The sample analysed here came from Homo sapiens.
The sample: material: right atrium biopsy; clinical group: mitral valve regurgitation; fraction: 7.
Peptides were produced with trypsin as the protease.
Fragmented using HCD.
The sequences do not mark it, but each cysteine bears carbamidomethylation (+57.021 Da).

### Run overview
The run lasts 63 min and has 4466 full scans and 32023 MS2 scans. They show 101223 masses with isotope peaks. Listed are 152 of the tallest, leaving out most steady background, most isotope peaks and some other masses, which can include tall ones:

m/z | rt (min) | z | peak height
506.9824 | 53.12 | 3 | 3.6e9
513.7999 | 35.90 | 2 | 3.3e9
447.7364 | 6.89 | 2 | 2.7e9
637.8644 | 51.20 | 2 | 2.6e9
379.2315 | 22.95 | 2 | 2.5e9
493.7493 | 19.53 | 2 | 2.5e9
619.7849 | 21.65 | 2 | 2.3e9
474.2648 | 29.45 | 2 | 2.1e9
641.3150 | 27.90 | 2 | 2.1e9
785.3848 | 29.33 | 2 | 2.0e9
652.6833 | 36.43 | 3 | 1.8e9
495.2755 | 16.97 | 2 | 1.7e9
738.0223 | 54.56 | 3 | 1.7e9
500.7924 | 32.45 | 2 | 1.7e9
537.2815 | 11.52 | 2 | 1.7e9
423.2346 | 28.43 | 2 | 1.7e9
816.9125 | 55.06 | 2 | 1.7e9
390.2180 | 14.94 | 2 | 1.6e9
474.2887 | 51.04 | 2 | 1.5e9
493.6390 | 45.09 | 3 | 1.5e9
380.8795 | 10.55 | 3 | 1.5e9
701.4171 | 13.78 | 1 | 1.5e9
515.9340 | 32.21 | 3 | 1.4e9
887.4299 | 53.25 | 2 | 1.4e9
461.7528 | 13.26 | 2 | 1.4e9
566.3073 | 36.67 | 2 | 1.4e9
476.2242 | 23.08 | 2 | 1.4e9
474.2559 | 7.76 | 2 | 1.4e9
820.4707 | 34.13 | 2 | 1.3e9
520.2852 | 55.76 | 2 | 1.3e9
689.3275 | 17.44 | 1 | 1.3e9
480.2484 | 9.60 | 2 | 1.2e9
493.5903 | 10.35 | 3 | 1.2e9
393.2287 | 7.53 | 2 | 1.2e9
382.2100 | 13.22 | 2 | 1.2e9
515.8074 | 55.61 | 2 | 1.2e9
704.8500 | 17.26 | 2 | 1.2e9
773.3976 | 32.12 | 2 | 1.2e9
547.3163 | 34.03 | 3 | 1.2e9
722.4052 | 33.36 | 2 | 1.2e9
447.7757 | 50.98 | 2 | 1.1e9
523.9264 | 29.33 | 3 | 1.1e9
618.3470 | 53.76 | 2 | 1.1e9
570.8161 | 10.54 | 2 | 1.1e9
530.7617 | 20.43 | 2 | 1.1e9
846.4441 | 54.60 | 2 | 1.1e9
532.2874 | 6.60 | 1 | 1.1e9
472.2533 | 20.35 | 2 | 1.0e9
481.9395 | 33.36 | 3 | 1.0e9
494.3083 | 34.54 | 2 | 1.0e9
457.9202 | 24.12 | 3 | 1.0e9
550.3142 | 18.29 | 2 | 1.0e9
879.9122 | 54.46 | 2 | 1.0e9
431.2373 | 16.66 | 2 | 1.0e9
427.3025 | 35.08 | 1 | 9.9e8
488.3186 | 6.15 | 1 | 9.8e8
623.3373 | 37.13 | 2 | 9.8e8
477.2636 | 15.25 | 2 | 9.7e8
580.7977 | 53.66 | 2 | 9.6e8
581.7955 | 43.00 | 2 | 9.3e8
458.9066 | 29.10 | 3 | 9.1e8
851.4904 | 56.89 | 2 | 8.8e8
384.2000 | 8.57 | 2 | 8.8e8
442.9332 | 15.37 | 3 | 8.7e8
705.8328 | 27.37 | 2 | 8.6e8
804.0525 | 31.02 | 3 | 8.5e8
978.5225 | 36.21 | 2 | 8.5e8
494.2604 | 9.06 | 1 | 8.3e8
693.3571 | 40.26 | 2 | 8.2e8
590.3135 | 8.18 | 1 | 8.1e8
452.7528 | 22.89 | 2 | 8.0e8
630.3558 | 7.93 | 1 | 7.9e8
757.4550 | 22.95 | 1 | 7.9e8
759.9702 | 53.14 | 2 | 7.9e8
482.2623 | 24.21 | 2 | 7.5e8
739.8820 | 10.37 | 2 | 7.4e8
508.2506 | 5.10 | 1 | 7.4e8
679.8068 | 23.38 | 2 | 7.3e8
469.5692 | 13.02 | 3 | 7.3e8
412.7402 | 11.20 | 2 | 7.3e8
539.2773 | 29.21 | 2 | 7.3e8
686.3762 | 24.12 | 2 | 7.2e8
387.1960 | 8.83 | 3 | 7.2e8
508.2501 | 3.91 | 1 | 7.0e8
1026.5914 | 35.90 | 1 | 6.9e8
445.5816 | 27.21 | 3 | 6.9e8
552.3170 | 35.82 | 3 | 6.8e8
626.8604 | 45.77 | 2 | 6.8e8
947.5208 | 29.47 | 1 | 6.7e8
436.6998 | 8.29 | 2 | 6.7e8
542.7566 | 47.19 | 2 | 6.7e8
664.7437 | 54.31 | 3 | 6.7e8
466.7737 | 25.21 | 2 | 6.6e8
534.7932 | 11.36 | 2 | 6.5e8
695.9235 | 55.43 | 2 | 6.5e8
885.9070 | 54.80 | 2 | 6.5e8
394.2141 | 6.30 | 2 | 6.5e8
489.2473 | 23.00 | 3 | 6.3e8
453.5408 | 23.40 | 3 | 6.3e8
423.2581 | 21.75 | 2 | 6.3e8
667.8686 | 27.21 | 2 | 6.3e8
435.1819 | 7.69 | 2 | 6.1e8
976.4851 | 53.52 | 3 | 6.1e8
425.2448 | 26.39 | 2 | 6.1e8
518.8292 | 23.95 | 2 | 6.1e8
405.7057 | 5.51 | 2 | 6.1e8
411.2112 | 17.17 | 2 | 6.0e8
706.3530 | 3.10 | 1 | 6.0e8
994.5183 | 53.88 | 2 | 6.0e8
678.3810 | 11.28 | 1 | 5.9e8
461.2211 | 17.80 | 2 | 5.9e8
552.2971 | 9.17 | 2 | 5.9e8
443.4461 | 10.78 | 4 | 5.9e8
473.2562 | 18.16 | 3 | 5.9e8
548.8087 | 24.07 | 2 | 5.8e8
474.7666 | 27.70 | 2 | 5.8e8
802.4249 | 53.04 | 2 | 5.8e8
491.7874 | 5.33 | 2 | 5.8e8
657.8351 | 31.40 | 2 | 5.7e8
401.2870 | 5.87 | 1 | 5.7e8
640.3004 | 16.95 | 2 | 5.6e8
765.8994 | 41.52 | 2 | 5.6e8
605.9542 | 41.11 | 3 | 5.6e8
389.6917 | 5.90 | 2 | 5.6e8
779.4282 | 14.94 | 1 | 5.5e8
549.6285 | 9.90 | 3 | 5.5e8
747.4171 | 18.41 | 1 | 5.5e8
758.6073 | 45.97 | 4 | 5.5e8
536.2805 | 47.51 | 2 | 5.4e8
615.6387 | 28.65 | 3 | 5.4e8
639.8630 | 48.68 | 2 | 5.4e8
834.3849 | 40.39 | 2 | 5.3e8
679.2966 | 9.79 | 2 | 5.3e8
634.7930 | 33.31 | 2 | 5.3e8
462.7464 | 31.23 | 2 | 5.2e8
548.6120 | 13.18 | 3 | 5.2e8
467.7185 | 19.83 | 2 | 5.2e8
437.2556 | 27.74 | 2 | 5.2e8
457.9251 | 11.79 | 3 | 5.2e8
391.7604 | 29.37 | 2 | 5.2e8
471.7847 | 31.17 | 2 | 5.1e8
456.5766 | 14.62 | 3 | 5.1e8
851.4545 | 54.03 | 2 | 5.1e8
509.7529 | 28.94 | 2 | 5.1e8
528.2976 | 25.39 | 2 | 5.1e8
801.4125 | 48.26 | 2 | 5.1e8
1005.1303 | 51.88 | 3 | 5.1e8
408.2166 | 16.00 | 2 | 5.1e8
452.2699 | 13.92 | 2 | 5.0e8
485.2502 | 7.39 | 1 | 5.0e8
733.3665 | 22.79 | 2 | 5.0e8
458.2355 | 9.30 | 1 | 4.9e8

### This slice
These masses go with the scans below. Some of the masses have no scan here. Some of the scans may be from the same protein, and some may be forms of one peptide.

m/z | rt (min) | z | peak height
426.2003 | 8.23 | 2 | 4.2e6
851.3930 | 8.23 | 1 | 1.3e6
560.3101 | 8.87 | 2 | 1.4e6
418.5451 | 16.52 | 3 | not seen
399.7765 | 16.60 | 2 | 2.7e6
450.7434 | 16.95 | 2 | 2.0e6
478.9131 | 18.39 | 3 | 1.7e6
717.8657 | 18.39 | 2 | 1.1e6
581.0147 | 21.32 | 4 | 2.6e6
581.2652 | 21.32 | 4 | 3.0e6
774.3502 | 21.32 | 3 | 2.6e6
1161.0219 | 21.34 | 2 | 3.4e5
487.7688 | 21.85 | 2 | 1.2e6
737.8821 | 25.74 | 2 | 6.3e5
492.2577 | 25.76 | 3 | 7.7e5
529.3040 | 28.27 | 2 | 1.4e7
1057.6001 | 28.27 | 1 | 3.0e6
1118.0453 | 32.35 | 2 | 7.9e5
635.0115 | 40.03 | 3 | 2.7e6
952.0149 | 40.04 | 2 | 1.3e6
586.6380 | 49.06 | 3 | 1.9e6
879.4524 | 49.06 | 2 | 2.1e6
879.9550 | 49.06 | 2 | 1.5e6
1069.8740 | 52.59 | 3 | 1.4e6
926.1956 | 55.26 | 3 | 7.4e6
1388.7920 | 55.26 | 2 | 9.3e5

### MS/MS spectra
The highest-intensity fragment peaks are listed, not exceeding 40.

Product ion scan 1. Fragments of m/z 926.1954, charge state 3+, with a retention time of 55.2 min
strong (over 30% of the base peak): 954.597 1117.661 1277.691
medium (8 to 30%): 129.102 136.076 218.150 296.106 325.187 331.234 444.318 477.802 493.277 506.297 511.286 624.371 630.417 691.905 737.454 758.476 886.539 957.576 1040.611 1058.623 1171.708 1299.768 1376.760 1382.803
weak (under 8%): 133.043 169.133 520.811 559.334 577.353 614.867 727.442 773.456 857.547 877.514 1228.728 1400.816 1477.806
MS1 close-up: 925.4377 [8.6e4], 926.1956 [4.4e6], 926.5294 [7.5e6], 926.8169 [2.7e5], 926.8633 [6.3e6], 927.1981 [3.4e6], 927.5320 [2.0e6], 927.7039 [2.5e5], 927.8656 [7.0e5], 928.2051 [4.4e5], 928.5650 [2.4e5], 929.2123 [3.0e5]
Ion assignments:
- 129.102: y1-H2O
- 133.043: imm. C(cam)
- 136.076: imm. Y
- 218.150: y2
- 325.187: int(PVQ)
- 331.234: y3
- 444.318: y4
- 477.802: y9++
- 506.297: b4
- 511.286: int(PVQSV)
- 520.811: b10-H2O++
- 559.334: y10++
- 577.353: b11-H2O++
- 614.867: b12++
- 624.371: int(PVQSVI)
- 630.417: y6
- 691.905: b14-H2O++
- 758.476: y7
- 773.456: b7
- 857.547: y8
- 886.539: b8
- 954.597: y9
- 957.576: b9
- 1040.611: b10-H2O
- 1058.623: b10
- 1117.661: y10
- 1171.708: b11
- 1228.728: b12
- 1277.691: y11
- 1299.768: b13
- 1376.760: y12
- 1382.803: b14-H2O
- 1400.816: b14
- 1477.806: y13
Peptide call: KITYPLGLATLGATVCYPVQSVIIAK 0.99

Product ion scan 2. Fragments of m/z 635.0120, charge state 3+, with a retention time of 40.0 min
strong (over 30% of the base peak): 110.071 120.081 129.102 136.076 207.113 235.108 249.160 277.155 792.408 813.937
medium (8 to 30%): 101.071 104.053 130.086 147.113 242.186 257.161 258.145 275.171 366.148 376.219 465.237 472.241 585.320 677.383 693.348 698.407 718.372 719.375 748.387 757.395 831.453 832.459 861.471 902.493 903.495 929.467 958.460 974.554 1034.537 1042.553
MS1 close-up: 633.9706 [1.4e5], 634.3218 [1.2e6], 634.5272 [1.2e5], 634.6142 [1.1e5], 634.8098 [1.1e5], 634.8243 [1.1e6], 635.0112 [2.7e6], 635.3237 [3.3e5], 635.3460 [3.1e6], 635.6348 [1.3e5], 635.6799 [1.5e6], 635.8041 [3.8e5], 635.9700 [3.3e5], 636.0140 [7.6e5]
Ion assignments:
- 101.071: imm. Q
- 110.071: imm. H
- 129.102: y1-H2O
- 130.086: y1-NH3
- 136.076: imm. Y
- 147.113: y1
- 242.186: int(LK)
- 249.160: a2
- 257.161: y2-H2O
- 258.145: y2-NH3
- 275.171: y2
- 277.155: b2
- 376.219: y3
- 465.237: y8++
- 472.241: int(LKDD)
- 677.383: y6
- 693.348: y12++
- 748.387: b6
- 757.395: y13++
- 792.408: y7
- 813.937: y14++
- 861.471: b7
- 929.467: y8
- 974.554: b8
- 1042.553: y9
Peptide call: YILKDDILHDTSLTQK 0.99
Likely also present: SFMALSQDIQK (2+, m/z 634.32): b2 235.108, b3 366.148, y6 718.372, y7 831.453, y8 902.493

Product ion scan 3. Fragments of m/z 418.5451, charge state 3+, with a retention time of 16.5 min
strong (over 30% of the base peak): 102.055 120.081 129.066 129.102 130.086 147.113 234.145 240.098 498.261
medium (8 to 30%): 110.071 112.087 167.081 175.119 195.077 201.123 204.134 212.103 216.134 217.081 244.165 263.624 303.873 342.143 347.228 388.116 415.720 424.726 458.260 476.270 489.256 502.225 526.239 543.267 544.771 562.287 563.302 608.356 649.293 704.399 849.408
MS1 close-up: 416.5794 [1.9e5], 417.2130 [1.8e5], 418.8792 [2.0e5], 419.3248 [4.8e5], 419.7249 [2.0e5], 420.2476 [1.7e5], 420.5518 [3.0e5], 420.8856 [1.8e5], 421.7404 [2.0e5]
Ion assignments:
- 102.055: a1
- 112.087: imm. R-NH3
- 120.081: imm. F
- 129.102: y1-H2O
- 130.086: y1-NH3
- 147.113: y1
- 201.123: int(LS)
- 216.134: y2-H2O
- 217.081: int(ES)
- 234.145: y2
- 240.098: b2-H2O
- 347.228: y3
- 415.720: y7-H2O++
- 424.726: y7++
- 458.260: y4-H2O
- 476.270: y4
- 489.256: y8-H2O++
- 498.261: y8++
- 502.225: int(RESE)
- 543.267: b4-H2O
- 562.287: y9++
- 563.302: y5
Peptide call: EQFRESELSK as its M+1 isotope 0.99

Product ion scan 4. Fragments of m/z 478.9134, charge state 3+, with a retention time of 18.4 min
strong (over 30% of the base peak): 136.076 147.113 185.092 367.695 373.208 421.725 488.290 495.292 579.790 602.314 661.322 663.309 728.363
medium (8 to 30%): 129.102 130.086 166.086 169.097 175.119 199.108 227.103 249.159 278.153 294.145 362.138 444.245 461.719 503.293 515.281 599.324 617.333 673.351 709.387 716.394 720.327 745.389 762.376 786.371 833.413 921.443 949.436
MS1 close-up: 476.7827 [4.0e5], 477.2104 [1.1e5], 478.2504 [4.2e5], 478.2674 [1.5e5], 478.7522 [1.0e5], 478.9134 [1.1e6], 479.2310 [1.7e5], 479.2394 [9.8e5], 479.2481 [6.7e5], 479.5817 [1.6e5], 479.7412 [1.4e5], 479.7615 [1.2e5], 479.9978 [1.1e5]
Ion assignments:
- 129.102: y1-H2O
- 130.086: y1-NH3
- 136.076: imm. Y
- 147.113: y1
- 169.097: int(AP)
- 199.108: int(PE-CO)
- 227.103: int(PE)
- 249.159: a2
- 373.208: y3
- 444.245: y4
- 515.281: y5
- 579.790: y11++
- 602.314: y6
- 661.322: y12++
- 663.309: b5
- 673.351: y7
- 762.376: b6
- 833.413: b7
Peptide call: LYDRDVASAAPEK 0.99

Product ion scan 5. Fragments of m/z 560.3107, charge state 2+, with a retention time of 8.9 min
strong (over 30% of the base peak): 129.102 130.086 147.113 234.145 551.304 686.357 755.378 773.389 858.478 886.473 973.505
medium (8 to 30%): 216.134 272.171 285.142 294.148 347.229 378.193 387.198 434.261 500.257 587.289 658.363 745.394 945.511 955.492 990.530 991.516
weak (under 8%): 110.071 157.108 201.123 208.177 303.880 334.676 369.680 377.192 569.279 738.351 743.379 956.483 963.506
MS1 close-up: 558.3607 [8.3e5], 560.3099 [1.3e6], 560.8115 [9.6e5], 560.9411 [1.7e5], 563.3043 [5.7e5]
Ion assignments:
- 129.102: y1-H2O
- 130.086: y1-NH3
- 147.113: y1
- 201.123: int(SL)
- 216.134: y2-H2O
- 234.145: y2
- 285.142: b5-H2O++
- 294.148: b5++
- 334.676: b6-H2O++
- 347.229: y3
- 378.193: b7-H2O++
- 387.198: b7++
- 434.261: y4
- 500.257: b4
- 551.304: parent-H2O++
- 569.279: b5-H2O
- 587.289: b5
- 658.363: a6
- 686.357: b6
- 745.394: a7
- 755.378: b7-H2O
- 773.389: b7
- 858.478: a8
- 886.473: b8
- 945.511: a9
- 955.492: b9-H2O
- 956.483: b9-NH3
- 963.506: y9
- 973.505: b9
Peptide call: RSQQSVSLSK 0.99

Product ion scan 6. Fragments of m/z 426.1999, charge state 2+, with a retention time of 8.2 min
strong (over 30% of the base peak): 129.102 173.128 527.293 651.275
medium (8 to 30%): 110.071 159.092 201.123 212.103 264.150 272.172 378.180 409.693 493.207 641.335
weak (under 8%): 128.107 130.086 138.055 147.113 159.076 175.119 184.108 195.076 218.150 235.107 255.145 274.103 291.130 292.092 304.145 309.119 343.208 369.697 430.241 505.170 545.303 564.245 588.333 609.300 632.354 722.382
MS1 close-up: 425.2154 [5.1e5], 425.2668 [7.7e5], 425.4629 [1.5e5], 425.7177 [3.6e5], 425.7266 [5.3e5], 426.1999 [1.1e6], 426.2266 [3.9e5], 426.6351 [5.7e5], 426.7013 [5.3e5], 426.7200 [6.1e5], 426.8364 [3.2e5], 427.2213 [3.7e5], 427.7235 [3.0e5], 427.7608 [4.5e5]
Ion assignments:
- 129.102: y1-H2O
- 130.086: y1-NH3
- 147.113: y1
- 159.076: int(SA)
- 173.128: a2
- 201.123: b2
- 218.150: y2
- 274.103: int(SAD)
- 378.180: y3
- 493.207: y4
- 564.245: y5
- 651.275: y6
Peptide call: SISADCAK 0.99
Likely also present: NPNPSAPR (2+, m/z 426.72): y1 175.119, b2 212.103, y2 272.172, y3 343.208, y4 430.241, y5 527.293, y6 641.335

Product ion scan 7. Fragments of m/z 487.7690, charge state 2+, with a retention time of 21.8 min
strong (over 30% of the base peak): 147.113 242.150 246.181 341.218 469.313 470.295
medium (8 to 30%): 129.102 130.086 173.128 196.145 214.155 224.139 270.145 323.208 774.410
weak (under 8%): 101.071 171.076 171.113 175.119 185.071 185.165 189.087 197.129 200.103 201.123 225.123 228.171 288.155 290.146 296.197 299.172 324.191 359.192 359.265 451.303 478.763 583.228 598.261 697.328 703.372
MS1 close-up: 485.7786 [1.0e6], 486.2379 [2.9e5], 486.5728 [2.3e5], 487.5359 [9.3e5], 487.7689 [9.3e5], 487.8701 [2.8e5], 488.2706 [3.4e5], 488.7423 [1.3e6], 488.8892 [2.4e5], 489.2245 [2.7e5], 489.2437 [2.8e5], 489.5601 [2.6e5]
Ion assignments: -
Peptide call: unassigned

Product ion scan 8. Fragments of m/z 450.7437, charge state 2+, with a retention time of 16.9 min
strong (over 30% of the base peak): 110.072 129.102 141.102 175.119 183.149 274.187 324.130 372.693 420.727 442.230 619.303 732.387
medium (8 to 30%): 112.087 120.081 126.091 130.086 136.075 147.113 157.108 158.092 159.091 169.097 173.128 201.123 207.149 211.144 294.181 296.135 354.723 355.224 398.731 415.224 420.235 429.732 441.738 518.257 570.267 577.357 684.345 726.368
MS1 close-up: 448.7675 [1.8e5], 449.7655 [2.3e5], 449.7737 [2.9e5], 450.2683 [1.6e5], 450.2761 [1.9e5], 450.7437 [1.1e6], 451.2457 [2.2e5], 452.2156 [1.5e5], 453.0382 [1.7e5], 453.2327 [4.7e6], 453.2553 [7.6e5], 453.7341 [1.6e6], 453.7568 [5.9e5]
Ion assignments:
- 112.087: imm. R-NH3
- 141.102: a2
- 157.108: y1-H2O
- 158.092: y1-NH3
- 169.097: b2
- 175.119: y1
- 183.149: int(PI-CO)
- 211.144: int(PI)
- 274.187: y2
- 415.224: y7++
- 441.738: parent-H2O++
- 442.230: parent-NH3++
- 518.257: y4
- 619.303: y5
- 726.368: b7
- 732.387: y6
Peptide call: APITEDVR 0.99

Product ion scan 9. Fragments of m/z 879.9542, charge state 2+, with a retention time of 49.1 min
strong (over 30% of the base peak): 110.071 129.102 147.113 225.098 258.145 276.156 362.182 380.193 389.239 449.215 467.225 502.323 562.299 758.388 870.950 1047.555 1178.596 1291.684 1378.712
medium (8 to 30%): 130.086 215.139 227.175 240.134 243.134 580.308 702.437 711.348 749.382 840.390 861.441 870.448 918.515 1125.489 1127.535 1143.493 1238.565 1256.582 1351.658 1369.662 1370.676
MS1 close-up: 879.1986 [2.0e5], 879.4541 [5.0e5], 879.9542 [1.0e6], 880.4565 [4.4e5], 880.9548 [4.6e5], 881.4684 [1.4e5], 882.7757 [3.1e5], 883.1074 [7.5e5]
Ion assignments:
- 110.071: imm. H
- 129.102: y1-H2O
- 130.086: y1-NH3
- 147.113: y1
- 215.139: a2
- 225.098: int(HS)
- 227.175: int(LL)
- 243.134: b2
- 258.145: y2-H2O
- 276.156: y2
- 362.182: b3-H2O
- 380.193: b3
- 389.239: y3
- 449.215: b4-H2O
- 467.225: b4
- 502.323: y4
- 562.299: b5-H2O
- 580.308: b5
- 702.437: y6
- 711.348: b6
- 749.382: y13-H2O++
- 758.388: y13++
- 840.390: b7
- 870.448: parent-H2O++
- 870.950: parent-H2O++ isotope
- 918.515: y8
- 1047.555: y9
- 1125.489: b10-H2O
- 1143.493: b10
- 1178.596: y10
- 1238.565: b11-H2O
- 1256.582: b11
- 1291.684: y11
- 1351.658: b12-H2O
- 1369.662: b12
- 1370.676: b12 isotope
- 1378.712: y12
Peptide call: EIHSLMESESLLLEK as its M+1 isotope 0.99

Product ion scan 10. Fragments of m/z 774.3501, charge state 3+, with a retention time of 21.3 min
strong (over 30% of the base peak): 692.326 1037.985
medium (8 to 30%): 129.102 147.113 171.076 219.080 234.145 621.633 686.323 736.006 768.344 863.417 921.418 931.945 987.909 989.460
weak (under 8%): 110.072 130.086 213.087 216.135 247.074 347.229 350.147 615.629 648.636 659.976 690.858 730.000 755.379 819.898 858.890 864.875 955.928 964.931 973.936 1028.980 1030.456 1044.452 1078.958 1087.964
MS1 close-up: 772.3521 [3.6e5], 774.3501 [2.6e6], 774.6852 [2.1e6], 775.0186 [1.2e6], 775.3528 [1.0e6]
Ion assignments:
- 110.072: imm. H
- 129.102: y1-H2O
- 130.086: y1-NH3
- 147.113: y1
- 213.087: int(PD)
- 216.135: y2-H2O
- 219.080: a2
- 234.145: y2
- 247.074: b2
- 347.229: y3
- 350.147: int(PDH)
- 659.976: y16+++
- 690.858: y11++
- 692.326: y17+++
- 736.006: y18+++
- 755.379: y12++
- 768.344: parent-H2O+++
- 819.898: y13++
- 863.417: y14++
- 931.945: y15++
- 987.909: b16++
- 989.460: y16++
- 1028.980: y17-H2O++
- 1037.985: y17++
- 1044.452: b17++
- 1078.958: b18-H2O++
- 1087.964: b18++
Peptide call: DMPDHSEEKEQFRESELSK 0.99

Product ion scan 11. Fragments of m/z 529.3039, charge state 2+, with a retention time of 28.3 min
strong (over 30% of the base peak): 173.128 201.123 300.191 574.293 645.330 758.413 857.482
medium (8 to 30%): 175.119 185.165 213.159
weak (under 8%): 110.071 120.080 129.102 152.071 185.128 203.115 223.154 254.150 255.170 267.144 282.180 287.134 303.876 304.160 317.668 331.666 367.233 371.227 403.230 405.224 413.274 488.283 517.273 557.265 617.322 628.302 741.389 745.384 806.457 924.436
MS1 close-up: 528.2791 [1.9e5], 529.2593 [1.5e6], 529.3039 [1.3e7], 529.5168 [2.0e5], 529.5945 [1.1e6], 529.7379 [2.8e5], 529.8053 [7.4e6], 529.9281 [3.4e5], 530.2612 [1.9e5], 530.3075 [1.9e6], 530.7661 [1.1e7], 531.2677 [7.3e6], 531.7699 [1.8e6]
Ion assignments:
- 173.128: a2
- 175.119: y1
- 185.128: int(LA)
- 185.165: int(LV-CO)
- 201.123: b2
- 213.159: int(LV)
- 282.180: b3-H2O
- 287.134: y2-NH3
- 300.191: b3
- 304.160: y2
- 403.230: y3
- 413.274: b4
- 517.273: y4
- 557.265: y5-NH3
- 574.293: y5
- 628.302: y6-NH3
- 645.330: y6
- 741.389: y7-NH3
- 758.413: y7
- 857.482: y8
Peptide call: SLVLAGNVER 0.99

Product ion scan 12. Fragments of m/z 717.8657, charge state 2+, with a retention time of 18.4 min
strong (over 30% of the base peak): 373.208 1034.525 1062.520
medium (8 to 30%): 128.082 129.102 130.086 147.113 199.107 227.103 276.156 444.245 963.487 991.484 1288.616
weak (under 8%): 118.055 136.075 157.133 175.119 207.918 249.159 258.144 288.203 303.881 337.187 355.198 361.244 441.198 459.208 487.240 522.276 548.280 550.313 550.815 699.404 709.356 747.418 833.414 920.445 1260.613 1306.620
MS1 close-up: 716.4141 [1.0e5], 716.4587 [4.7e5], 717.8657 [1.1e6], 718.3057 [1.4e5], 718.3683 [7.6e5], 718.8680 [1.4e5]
The same neutral mass as scan 4, at another charge and at about the same time. The peaks in common include that scan's b7, y1, y3 and y4.
Ion assignments:
- 129.102: y1-H2O
- 130.086: y1-NH3
- 136.075: imm. Y
- 147.113: y1
- 199.107: int(PE-CO)
- 227.103: int(PE)
- 249.159: a2
- 258.144: y2-H2O
- 276.156: y2
- 355.198: y3-H2O
- 373.208: y3
- 444.245: y4
- 487.240: b9-H2O++
- 522.276: y10++
- 548.280: b4
- 709.356: parent-NH3++
- 833.414: b7
- 920.445: b8
- 963.487: a9
- 991.484: b9
- 1034.525: a10
- 1062.520: b10
- 1260.613: a12
- 1288.616: b12
Peptide call: LYDRDVASAAPEK 0.99

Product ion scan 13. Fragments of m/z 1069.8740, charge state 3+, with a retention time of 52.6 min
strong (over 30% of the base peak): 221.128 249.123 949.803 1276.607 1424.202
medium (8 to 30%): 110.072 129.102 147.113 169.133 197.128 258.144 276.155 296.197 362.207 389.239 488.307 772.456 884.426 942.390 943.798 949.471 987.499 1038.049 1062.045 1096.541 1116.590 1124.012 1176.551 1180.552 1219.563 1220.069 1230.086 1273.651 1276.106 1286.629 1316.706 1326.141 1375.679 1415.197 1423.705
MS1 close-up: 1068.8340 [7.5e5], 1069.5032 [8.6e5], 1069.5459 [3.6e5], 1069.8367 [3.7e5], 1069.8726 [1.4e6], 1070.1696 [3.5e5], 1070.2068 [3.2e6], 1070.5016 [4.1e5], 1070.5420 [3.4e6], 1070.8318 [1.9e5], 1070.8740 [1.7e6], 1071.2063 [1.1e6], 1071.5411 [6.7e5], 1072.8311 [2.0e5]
Ion assignments:
- 110.072: imm. H
- 129.102: y1-H2O
- 147.113: y1
- 169.133: int(PV-CO)
- 197.128: int(PV)
- 221.128: a2
- 249.123: b2
- 258.144: y2-H2O
- 276.155: y2
- 296.197: int(PVV)
- 362.207: b3
- 389.239: y3
- 488.307: y4
- 772.456: y7
- 949.471: y25+++
- 1116.590: y10
- 1219.563: y21++
- 1220.069: y21++ isotope
- 1276.106: y22++
- 1316.706: y12
- 1415.197: y25-NH3++
- 1423.705: y25++
Peptide call: TFLPVVLSCHDEIENHSLSQEGNLVLEK 0.90

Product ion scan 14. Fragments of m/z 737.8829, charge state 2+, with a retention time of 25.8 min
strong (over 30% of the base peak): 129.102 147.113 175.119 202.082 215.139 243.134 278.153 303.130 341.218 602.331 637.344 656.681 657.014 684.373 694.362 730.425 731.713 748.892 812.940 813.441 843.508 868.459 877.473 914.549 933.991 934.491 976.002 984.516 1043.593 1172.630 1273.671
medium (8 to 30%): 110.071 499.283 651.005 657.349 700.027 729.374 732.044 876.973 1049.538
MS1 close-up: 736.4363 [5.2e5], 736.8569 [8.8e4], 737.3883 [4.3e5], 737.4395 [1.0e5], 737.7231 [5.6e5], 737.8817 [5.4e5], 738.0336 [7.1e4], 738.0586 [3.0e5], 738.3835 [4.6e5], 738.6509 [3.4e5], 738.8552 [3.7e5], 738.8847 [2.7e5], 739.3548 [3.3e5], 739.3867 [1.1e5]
Ion assignments:
- 129.102: y1-H2O
- 147.113: y1
- 202.082: b2
- 278.153: y2
- 303.130: b3
- 602.331: y6
- 637.344: y12++
- 694.362: y13++
- 729.374: parent-NH3++
- 730.425: y7
- 843.508: y8
- 914.549: y9
- 1043.593: y10
- 1172.630: y11
- 1273.671: y12
Peptide call: SNTEEALKGGPLMK 0.99

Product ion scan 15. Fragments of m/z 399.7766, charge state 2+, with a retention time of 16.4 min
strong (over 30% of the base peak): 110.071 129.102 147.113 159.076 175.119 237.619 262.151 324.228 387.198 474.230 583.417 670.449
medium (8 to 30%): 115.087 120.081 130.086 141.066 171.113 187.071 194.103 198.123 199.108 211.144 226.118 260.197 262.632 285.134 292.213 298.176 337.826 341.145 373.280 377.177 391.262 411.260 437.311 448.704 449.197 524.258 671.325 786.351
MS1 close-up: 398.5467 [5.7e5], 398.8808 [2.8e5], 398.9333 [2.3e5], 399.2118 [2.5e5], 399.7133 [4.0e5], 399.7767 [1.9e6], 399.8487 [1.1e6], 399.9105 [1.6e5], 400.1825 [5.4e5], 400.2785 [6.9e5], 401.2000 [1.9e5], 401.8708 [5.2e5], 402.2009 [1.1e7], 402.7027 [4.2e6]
Ion assignments:
- 129.102: y1-H2O
- 130.086: y1-NH3
- 147.113: y1
- 198.123: b2-H2O
- 199.108: b2-NH3
- 260.197: y2
- 292.213: y5++
- 298.176: int(SPL)
- 324.228: int(PLI)
- 373.280: y3
- 391.262: parent-NH3++
- 411.260: int(SPLI)
- 437.311: int(PLIL)
- 583.417: y5
- 670.449: y6
Peptide call: KSPLILK 0.99
Likely also present: DAPQDFHPDR (3+, m/z 399.85): y1 175.119, b2 187.071, y3 387.198, y4 524.258, y5 671.325, y6 786.351

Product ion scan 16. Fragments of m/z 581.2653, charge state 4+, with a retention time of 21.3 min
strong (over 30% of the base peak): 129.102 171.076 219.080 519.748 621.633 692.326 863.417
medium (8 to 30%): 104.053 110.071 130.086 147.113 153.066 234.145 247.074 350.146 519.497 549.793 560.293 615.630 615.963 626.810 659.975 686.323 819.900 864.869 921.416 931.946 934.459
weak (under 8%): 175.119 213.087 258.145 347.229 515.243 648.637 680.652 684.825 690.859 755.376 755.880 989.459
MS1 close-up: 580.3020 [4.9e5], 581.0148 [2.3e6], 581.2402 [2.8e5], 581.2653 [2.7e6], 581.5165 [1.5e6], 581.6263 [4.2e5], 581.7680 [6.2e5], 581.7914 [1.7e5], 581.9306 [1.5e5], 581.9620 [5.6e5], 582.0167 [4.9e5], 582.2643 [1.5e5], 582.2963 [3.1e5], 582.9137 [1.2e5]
Ion assignments:
- 104.053: imm. M
- 110.071: imm. H
- 129.102: y1-H2O
- 130.086: y1-NH3
- 147.113: y1
- 213.087: int(PD)
- 219.080: a2
- 234.145: y2
- 247.074: b2
- 258.145: int(EK)
- 347.229: y3
- 350.146: int(PDH)
- 515.243: int(EKEQ)
- 519.497: y17++++
- 519.748: y17++++ isotope
- 621.633: y15+++
- 626.810: y10++
- 659.975: y16+++
- 690.859: y11++
- 692.326: y17+++
- 755.376: y12++
- 755.880: y12++ isotope
- 819.900: y13++
- 863.417: y14++
- 931.946: y15++
- 989.459: y16++
Peptide call: DMPDHSEEKEQFRESELSK as its M+1 isotope 0.99

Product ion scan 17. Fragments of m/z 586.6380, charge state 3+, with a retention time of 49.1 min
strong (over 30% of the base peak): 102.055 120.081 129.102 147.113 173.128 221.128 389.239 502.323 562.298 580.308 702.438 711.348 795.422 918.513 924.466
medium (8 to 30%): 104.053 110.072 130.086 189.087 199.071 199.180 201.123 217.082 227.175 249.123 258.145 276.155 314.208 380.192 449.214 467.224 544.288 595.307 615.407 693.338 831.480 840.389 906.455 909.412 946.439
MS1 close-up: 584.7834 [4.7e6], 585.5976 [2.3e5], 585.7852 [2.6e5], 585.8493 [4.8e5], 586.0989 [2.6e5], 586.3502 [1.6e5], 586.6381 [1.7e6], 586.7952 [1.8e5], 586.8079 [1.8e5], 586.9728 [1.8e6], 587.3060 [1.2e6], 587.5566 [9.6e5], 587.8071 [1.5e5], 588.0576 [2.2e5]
Ion assignments:
- 102.055: a1
- 104.053: imm. M
- 110.072: imm. H
- 129.102: y1-H2O
- 130.086: y1-NH3
- 147.113: y1
- 173.128: int(SL-CO)
- 189.087: int(ES-CO)
- 199.071: int(ES-H2O)
- 199.180: int(LL-CO)
- 201.123: int(SL)
- 217.082: int(ES)
- 227.175: int(LL)
- 258.145: y2-H2O
- 276.155: y2
- 314.208: int(SLL)
- 380.192: b3
- 389.239: y3
- 449.214: b4-H2O
- 467.224: b4
- 502.323: y4
- 562.298: b5-H2O
- 580.308: b5
- 615.407: y5
- 693.338: b6-H2O
- 702.438: y6
- 711.348: b6
- 831.480: y7
- 840.389: b7
- 909.412: b8-H2O
- 918.513: y8
Peptide call: EIHSLMESESLLLEK 0.99

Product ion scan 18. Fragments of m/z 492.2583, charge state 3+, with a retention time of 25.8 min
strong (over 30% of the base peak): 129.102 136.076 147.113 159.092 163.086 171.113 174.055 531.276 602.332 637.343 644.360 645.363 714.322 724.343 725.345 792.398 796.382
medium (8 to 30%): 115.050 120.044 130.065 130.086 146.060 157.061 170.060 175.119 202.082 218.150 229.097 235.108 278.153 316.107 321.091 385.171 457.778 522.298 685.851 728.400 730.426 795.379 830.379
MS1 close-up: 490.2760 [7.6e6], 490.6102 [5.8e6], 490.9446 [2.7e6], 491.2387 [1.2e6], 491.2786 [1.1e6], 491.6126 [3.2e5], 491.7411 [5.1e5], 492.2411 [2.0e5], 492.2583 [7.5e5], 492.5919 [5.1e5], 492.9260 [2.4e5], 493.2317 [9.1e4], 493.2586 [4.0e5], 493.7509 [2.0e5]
The same neutral mass as scan 14, at another charge and at about the same time. The peaks in common include that scan's b2, y1, y2, y6, y7 and y12++.
Ion assignments:
- 129.102: y1-H2O
- 130.086: y1-NH3
- 147.113: y1
- 202.082: b2
- 278.153: y2
- 457.778: y9++
- 522.298: y10++
- 602.332: y6
- 637.343: y12++
- 685.851: y13-NH3++
- 730.426: y7
Peptide call: SNTEEALKGGPLMK 0.99

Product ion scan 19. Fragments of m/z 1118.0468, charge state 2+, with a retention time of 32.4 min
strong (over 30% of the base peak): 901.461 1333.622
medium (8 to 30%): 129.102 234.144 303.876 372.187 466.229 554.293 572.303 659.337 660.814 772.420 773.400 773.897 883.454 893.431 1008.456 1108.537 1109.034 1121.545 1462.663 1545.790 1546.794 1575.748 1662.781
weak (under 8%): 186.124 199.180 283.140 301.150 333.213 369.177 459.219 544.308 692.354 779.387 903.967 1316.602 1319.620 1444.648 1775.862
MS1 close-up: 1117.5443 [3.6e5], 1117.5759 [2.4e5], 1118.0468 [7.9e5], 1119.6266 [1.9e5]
Ion assignments:
- 129.102: y1-H2O
- 186.124: b2
- 234.144: y2
- 283.140: b3-H2O
- 301.150: b3
- 333.213: y3
- 372.187: b4
- 459.219: b5
- 544.308: a6
- 554.293: b6-H2O
- 572.303: b6
- 659.337: b7
- 692.354: y7
- 772.420: b8
- 779.387: y8
- 883.454: b9-H2O
- 893.431: y9
- 901.461: b9
- 1008.456: y10
- 1108.537: parent-H2O++
- 1109.034: parent-NH3++
- 1121.545: y11
- 1316.602: y13-NH3
- 1333.622: y13
- 1444.648: y14-H2O
- 1462.663: y14
- 1575.748: y15
- 1662.781: y16
- 1775.862: y17
Peptide call: GKDASISLEPDLDNSGSNTVSK as its M+1 isotope 0.99

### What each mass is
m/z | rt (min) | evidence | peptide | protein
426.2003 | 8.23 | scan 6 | SISADCAK | AKAP13
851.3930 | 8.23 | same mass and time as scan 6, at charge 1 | SISADCAK | AKAP13
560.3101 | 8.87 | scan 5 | RSQQSVSLSK | AKAP13
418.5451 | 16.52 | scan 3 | EQFRESELSK as its M+1 isotope | CMYA5
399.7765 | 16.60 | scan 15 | KSPLILK | CMYA5
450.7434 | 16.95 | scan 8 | APITEDVR | CMYA5
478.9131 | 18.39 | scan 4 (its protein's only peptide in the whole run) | LYDRDVASAAPEK | POLDIP2 (rests on one peptide)
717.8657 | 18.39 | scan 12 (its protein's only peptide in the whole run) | LYDRDVASAAPEK | POLDIP2 (rests on one peptide)
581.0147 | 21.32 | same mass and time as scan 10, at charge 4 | DMPDHSEEKEQFRESELSK | CMYA5
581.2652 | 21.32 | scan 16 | DMPDHSEEKEQFRESELSK as its M+1 isotope | CMYA5
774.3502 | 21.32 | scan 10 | DMPDHSEEKEQFRESELSK | CMYA5
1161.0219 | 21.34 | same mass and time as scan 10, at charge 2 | DMPDHSEEKEQFRESELSK | CMYA5
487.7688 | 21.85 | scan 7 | not assigned | -
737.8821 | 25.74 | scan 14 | SNTEEALKGGPLMK | AKAP13
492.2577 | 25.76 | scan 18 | SNTEEALKGGPLMK | AKAP13
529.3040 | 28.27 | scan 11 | SLVLAGNVER | CMYA5
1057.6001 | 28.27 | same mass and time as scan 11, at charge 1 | SLVLAGNVER | CMYA5
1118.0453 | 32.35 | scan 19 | GKDASISLEPDLDNSGSNTVSK as its M+1 isotope | CMYA5
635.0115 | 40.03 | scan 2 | YILKDDILHDTSLTQK | CMYA5
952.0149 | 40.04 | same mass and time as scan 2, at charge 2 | YILKDDILHDTSLTQK | CMYA5
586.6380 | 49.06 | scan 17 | EIHSLMESESLLLEK | CMYA5
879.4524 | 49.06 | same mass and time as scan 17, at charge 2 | EIHSLMESESLLLEK | CMYA5
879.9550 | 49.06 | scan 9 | EIHSLMESESLLLEK as its M+1 isotope | CMYA5
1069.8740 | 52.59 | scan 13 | TFLPVVLSCHDEIENHSLSQEGNLVLEK | CMYA5
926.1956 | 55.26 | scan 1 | KITYPLGLATLGATVCYPVQSVIIAK | APOOL
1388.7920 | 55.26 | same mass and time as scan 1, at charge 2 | KITYPLGLATLGATVCYPVQSVIIAK | APOOL

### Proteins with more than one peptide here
- Scans 2, 3, 8, 9, 10, 11, 13, 15, 16, 17 and 19: 9 peptides of Cardiomyopathy-associated protein 5 (CMYA5, Q8N3K9). These scans cover residues 262-283, 718-724, 1993-2002, 2009-2023, 2665-2683, 2722-2749, 3241-3256 and 3323-3330 of its 4069 residues.
- Scans 5, 6, 14 and 18: 3 peptides of A-kinase anchor protein 13 (AKAP13, Q12802). These scans cover residues 967-974, 1894-1903 and 2409-2422 of its 2813 residues.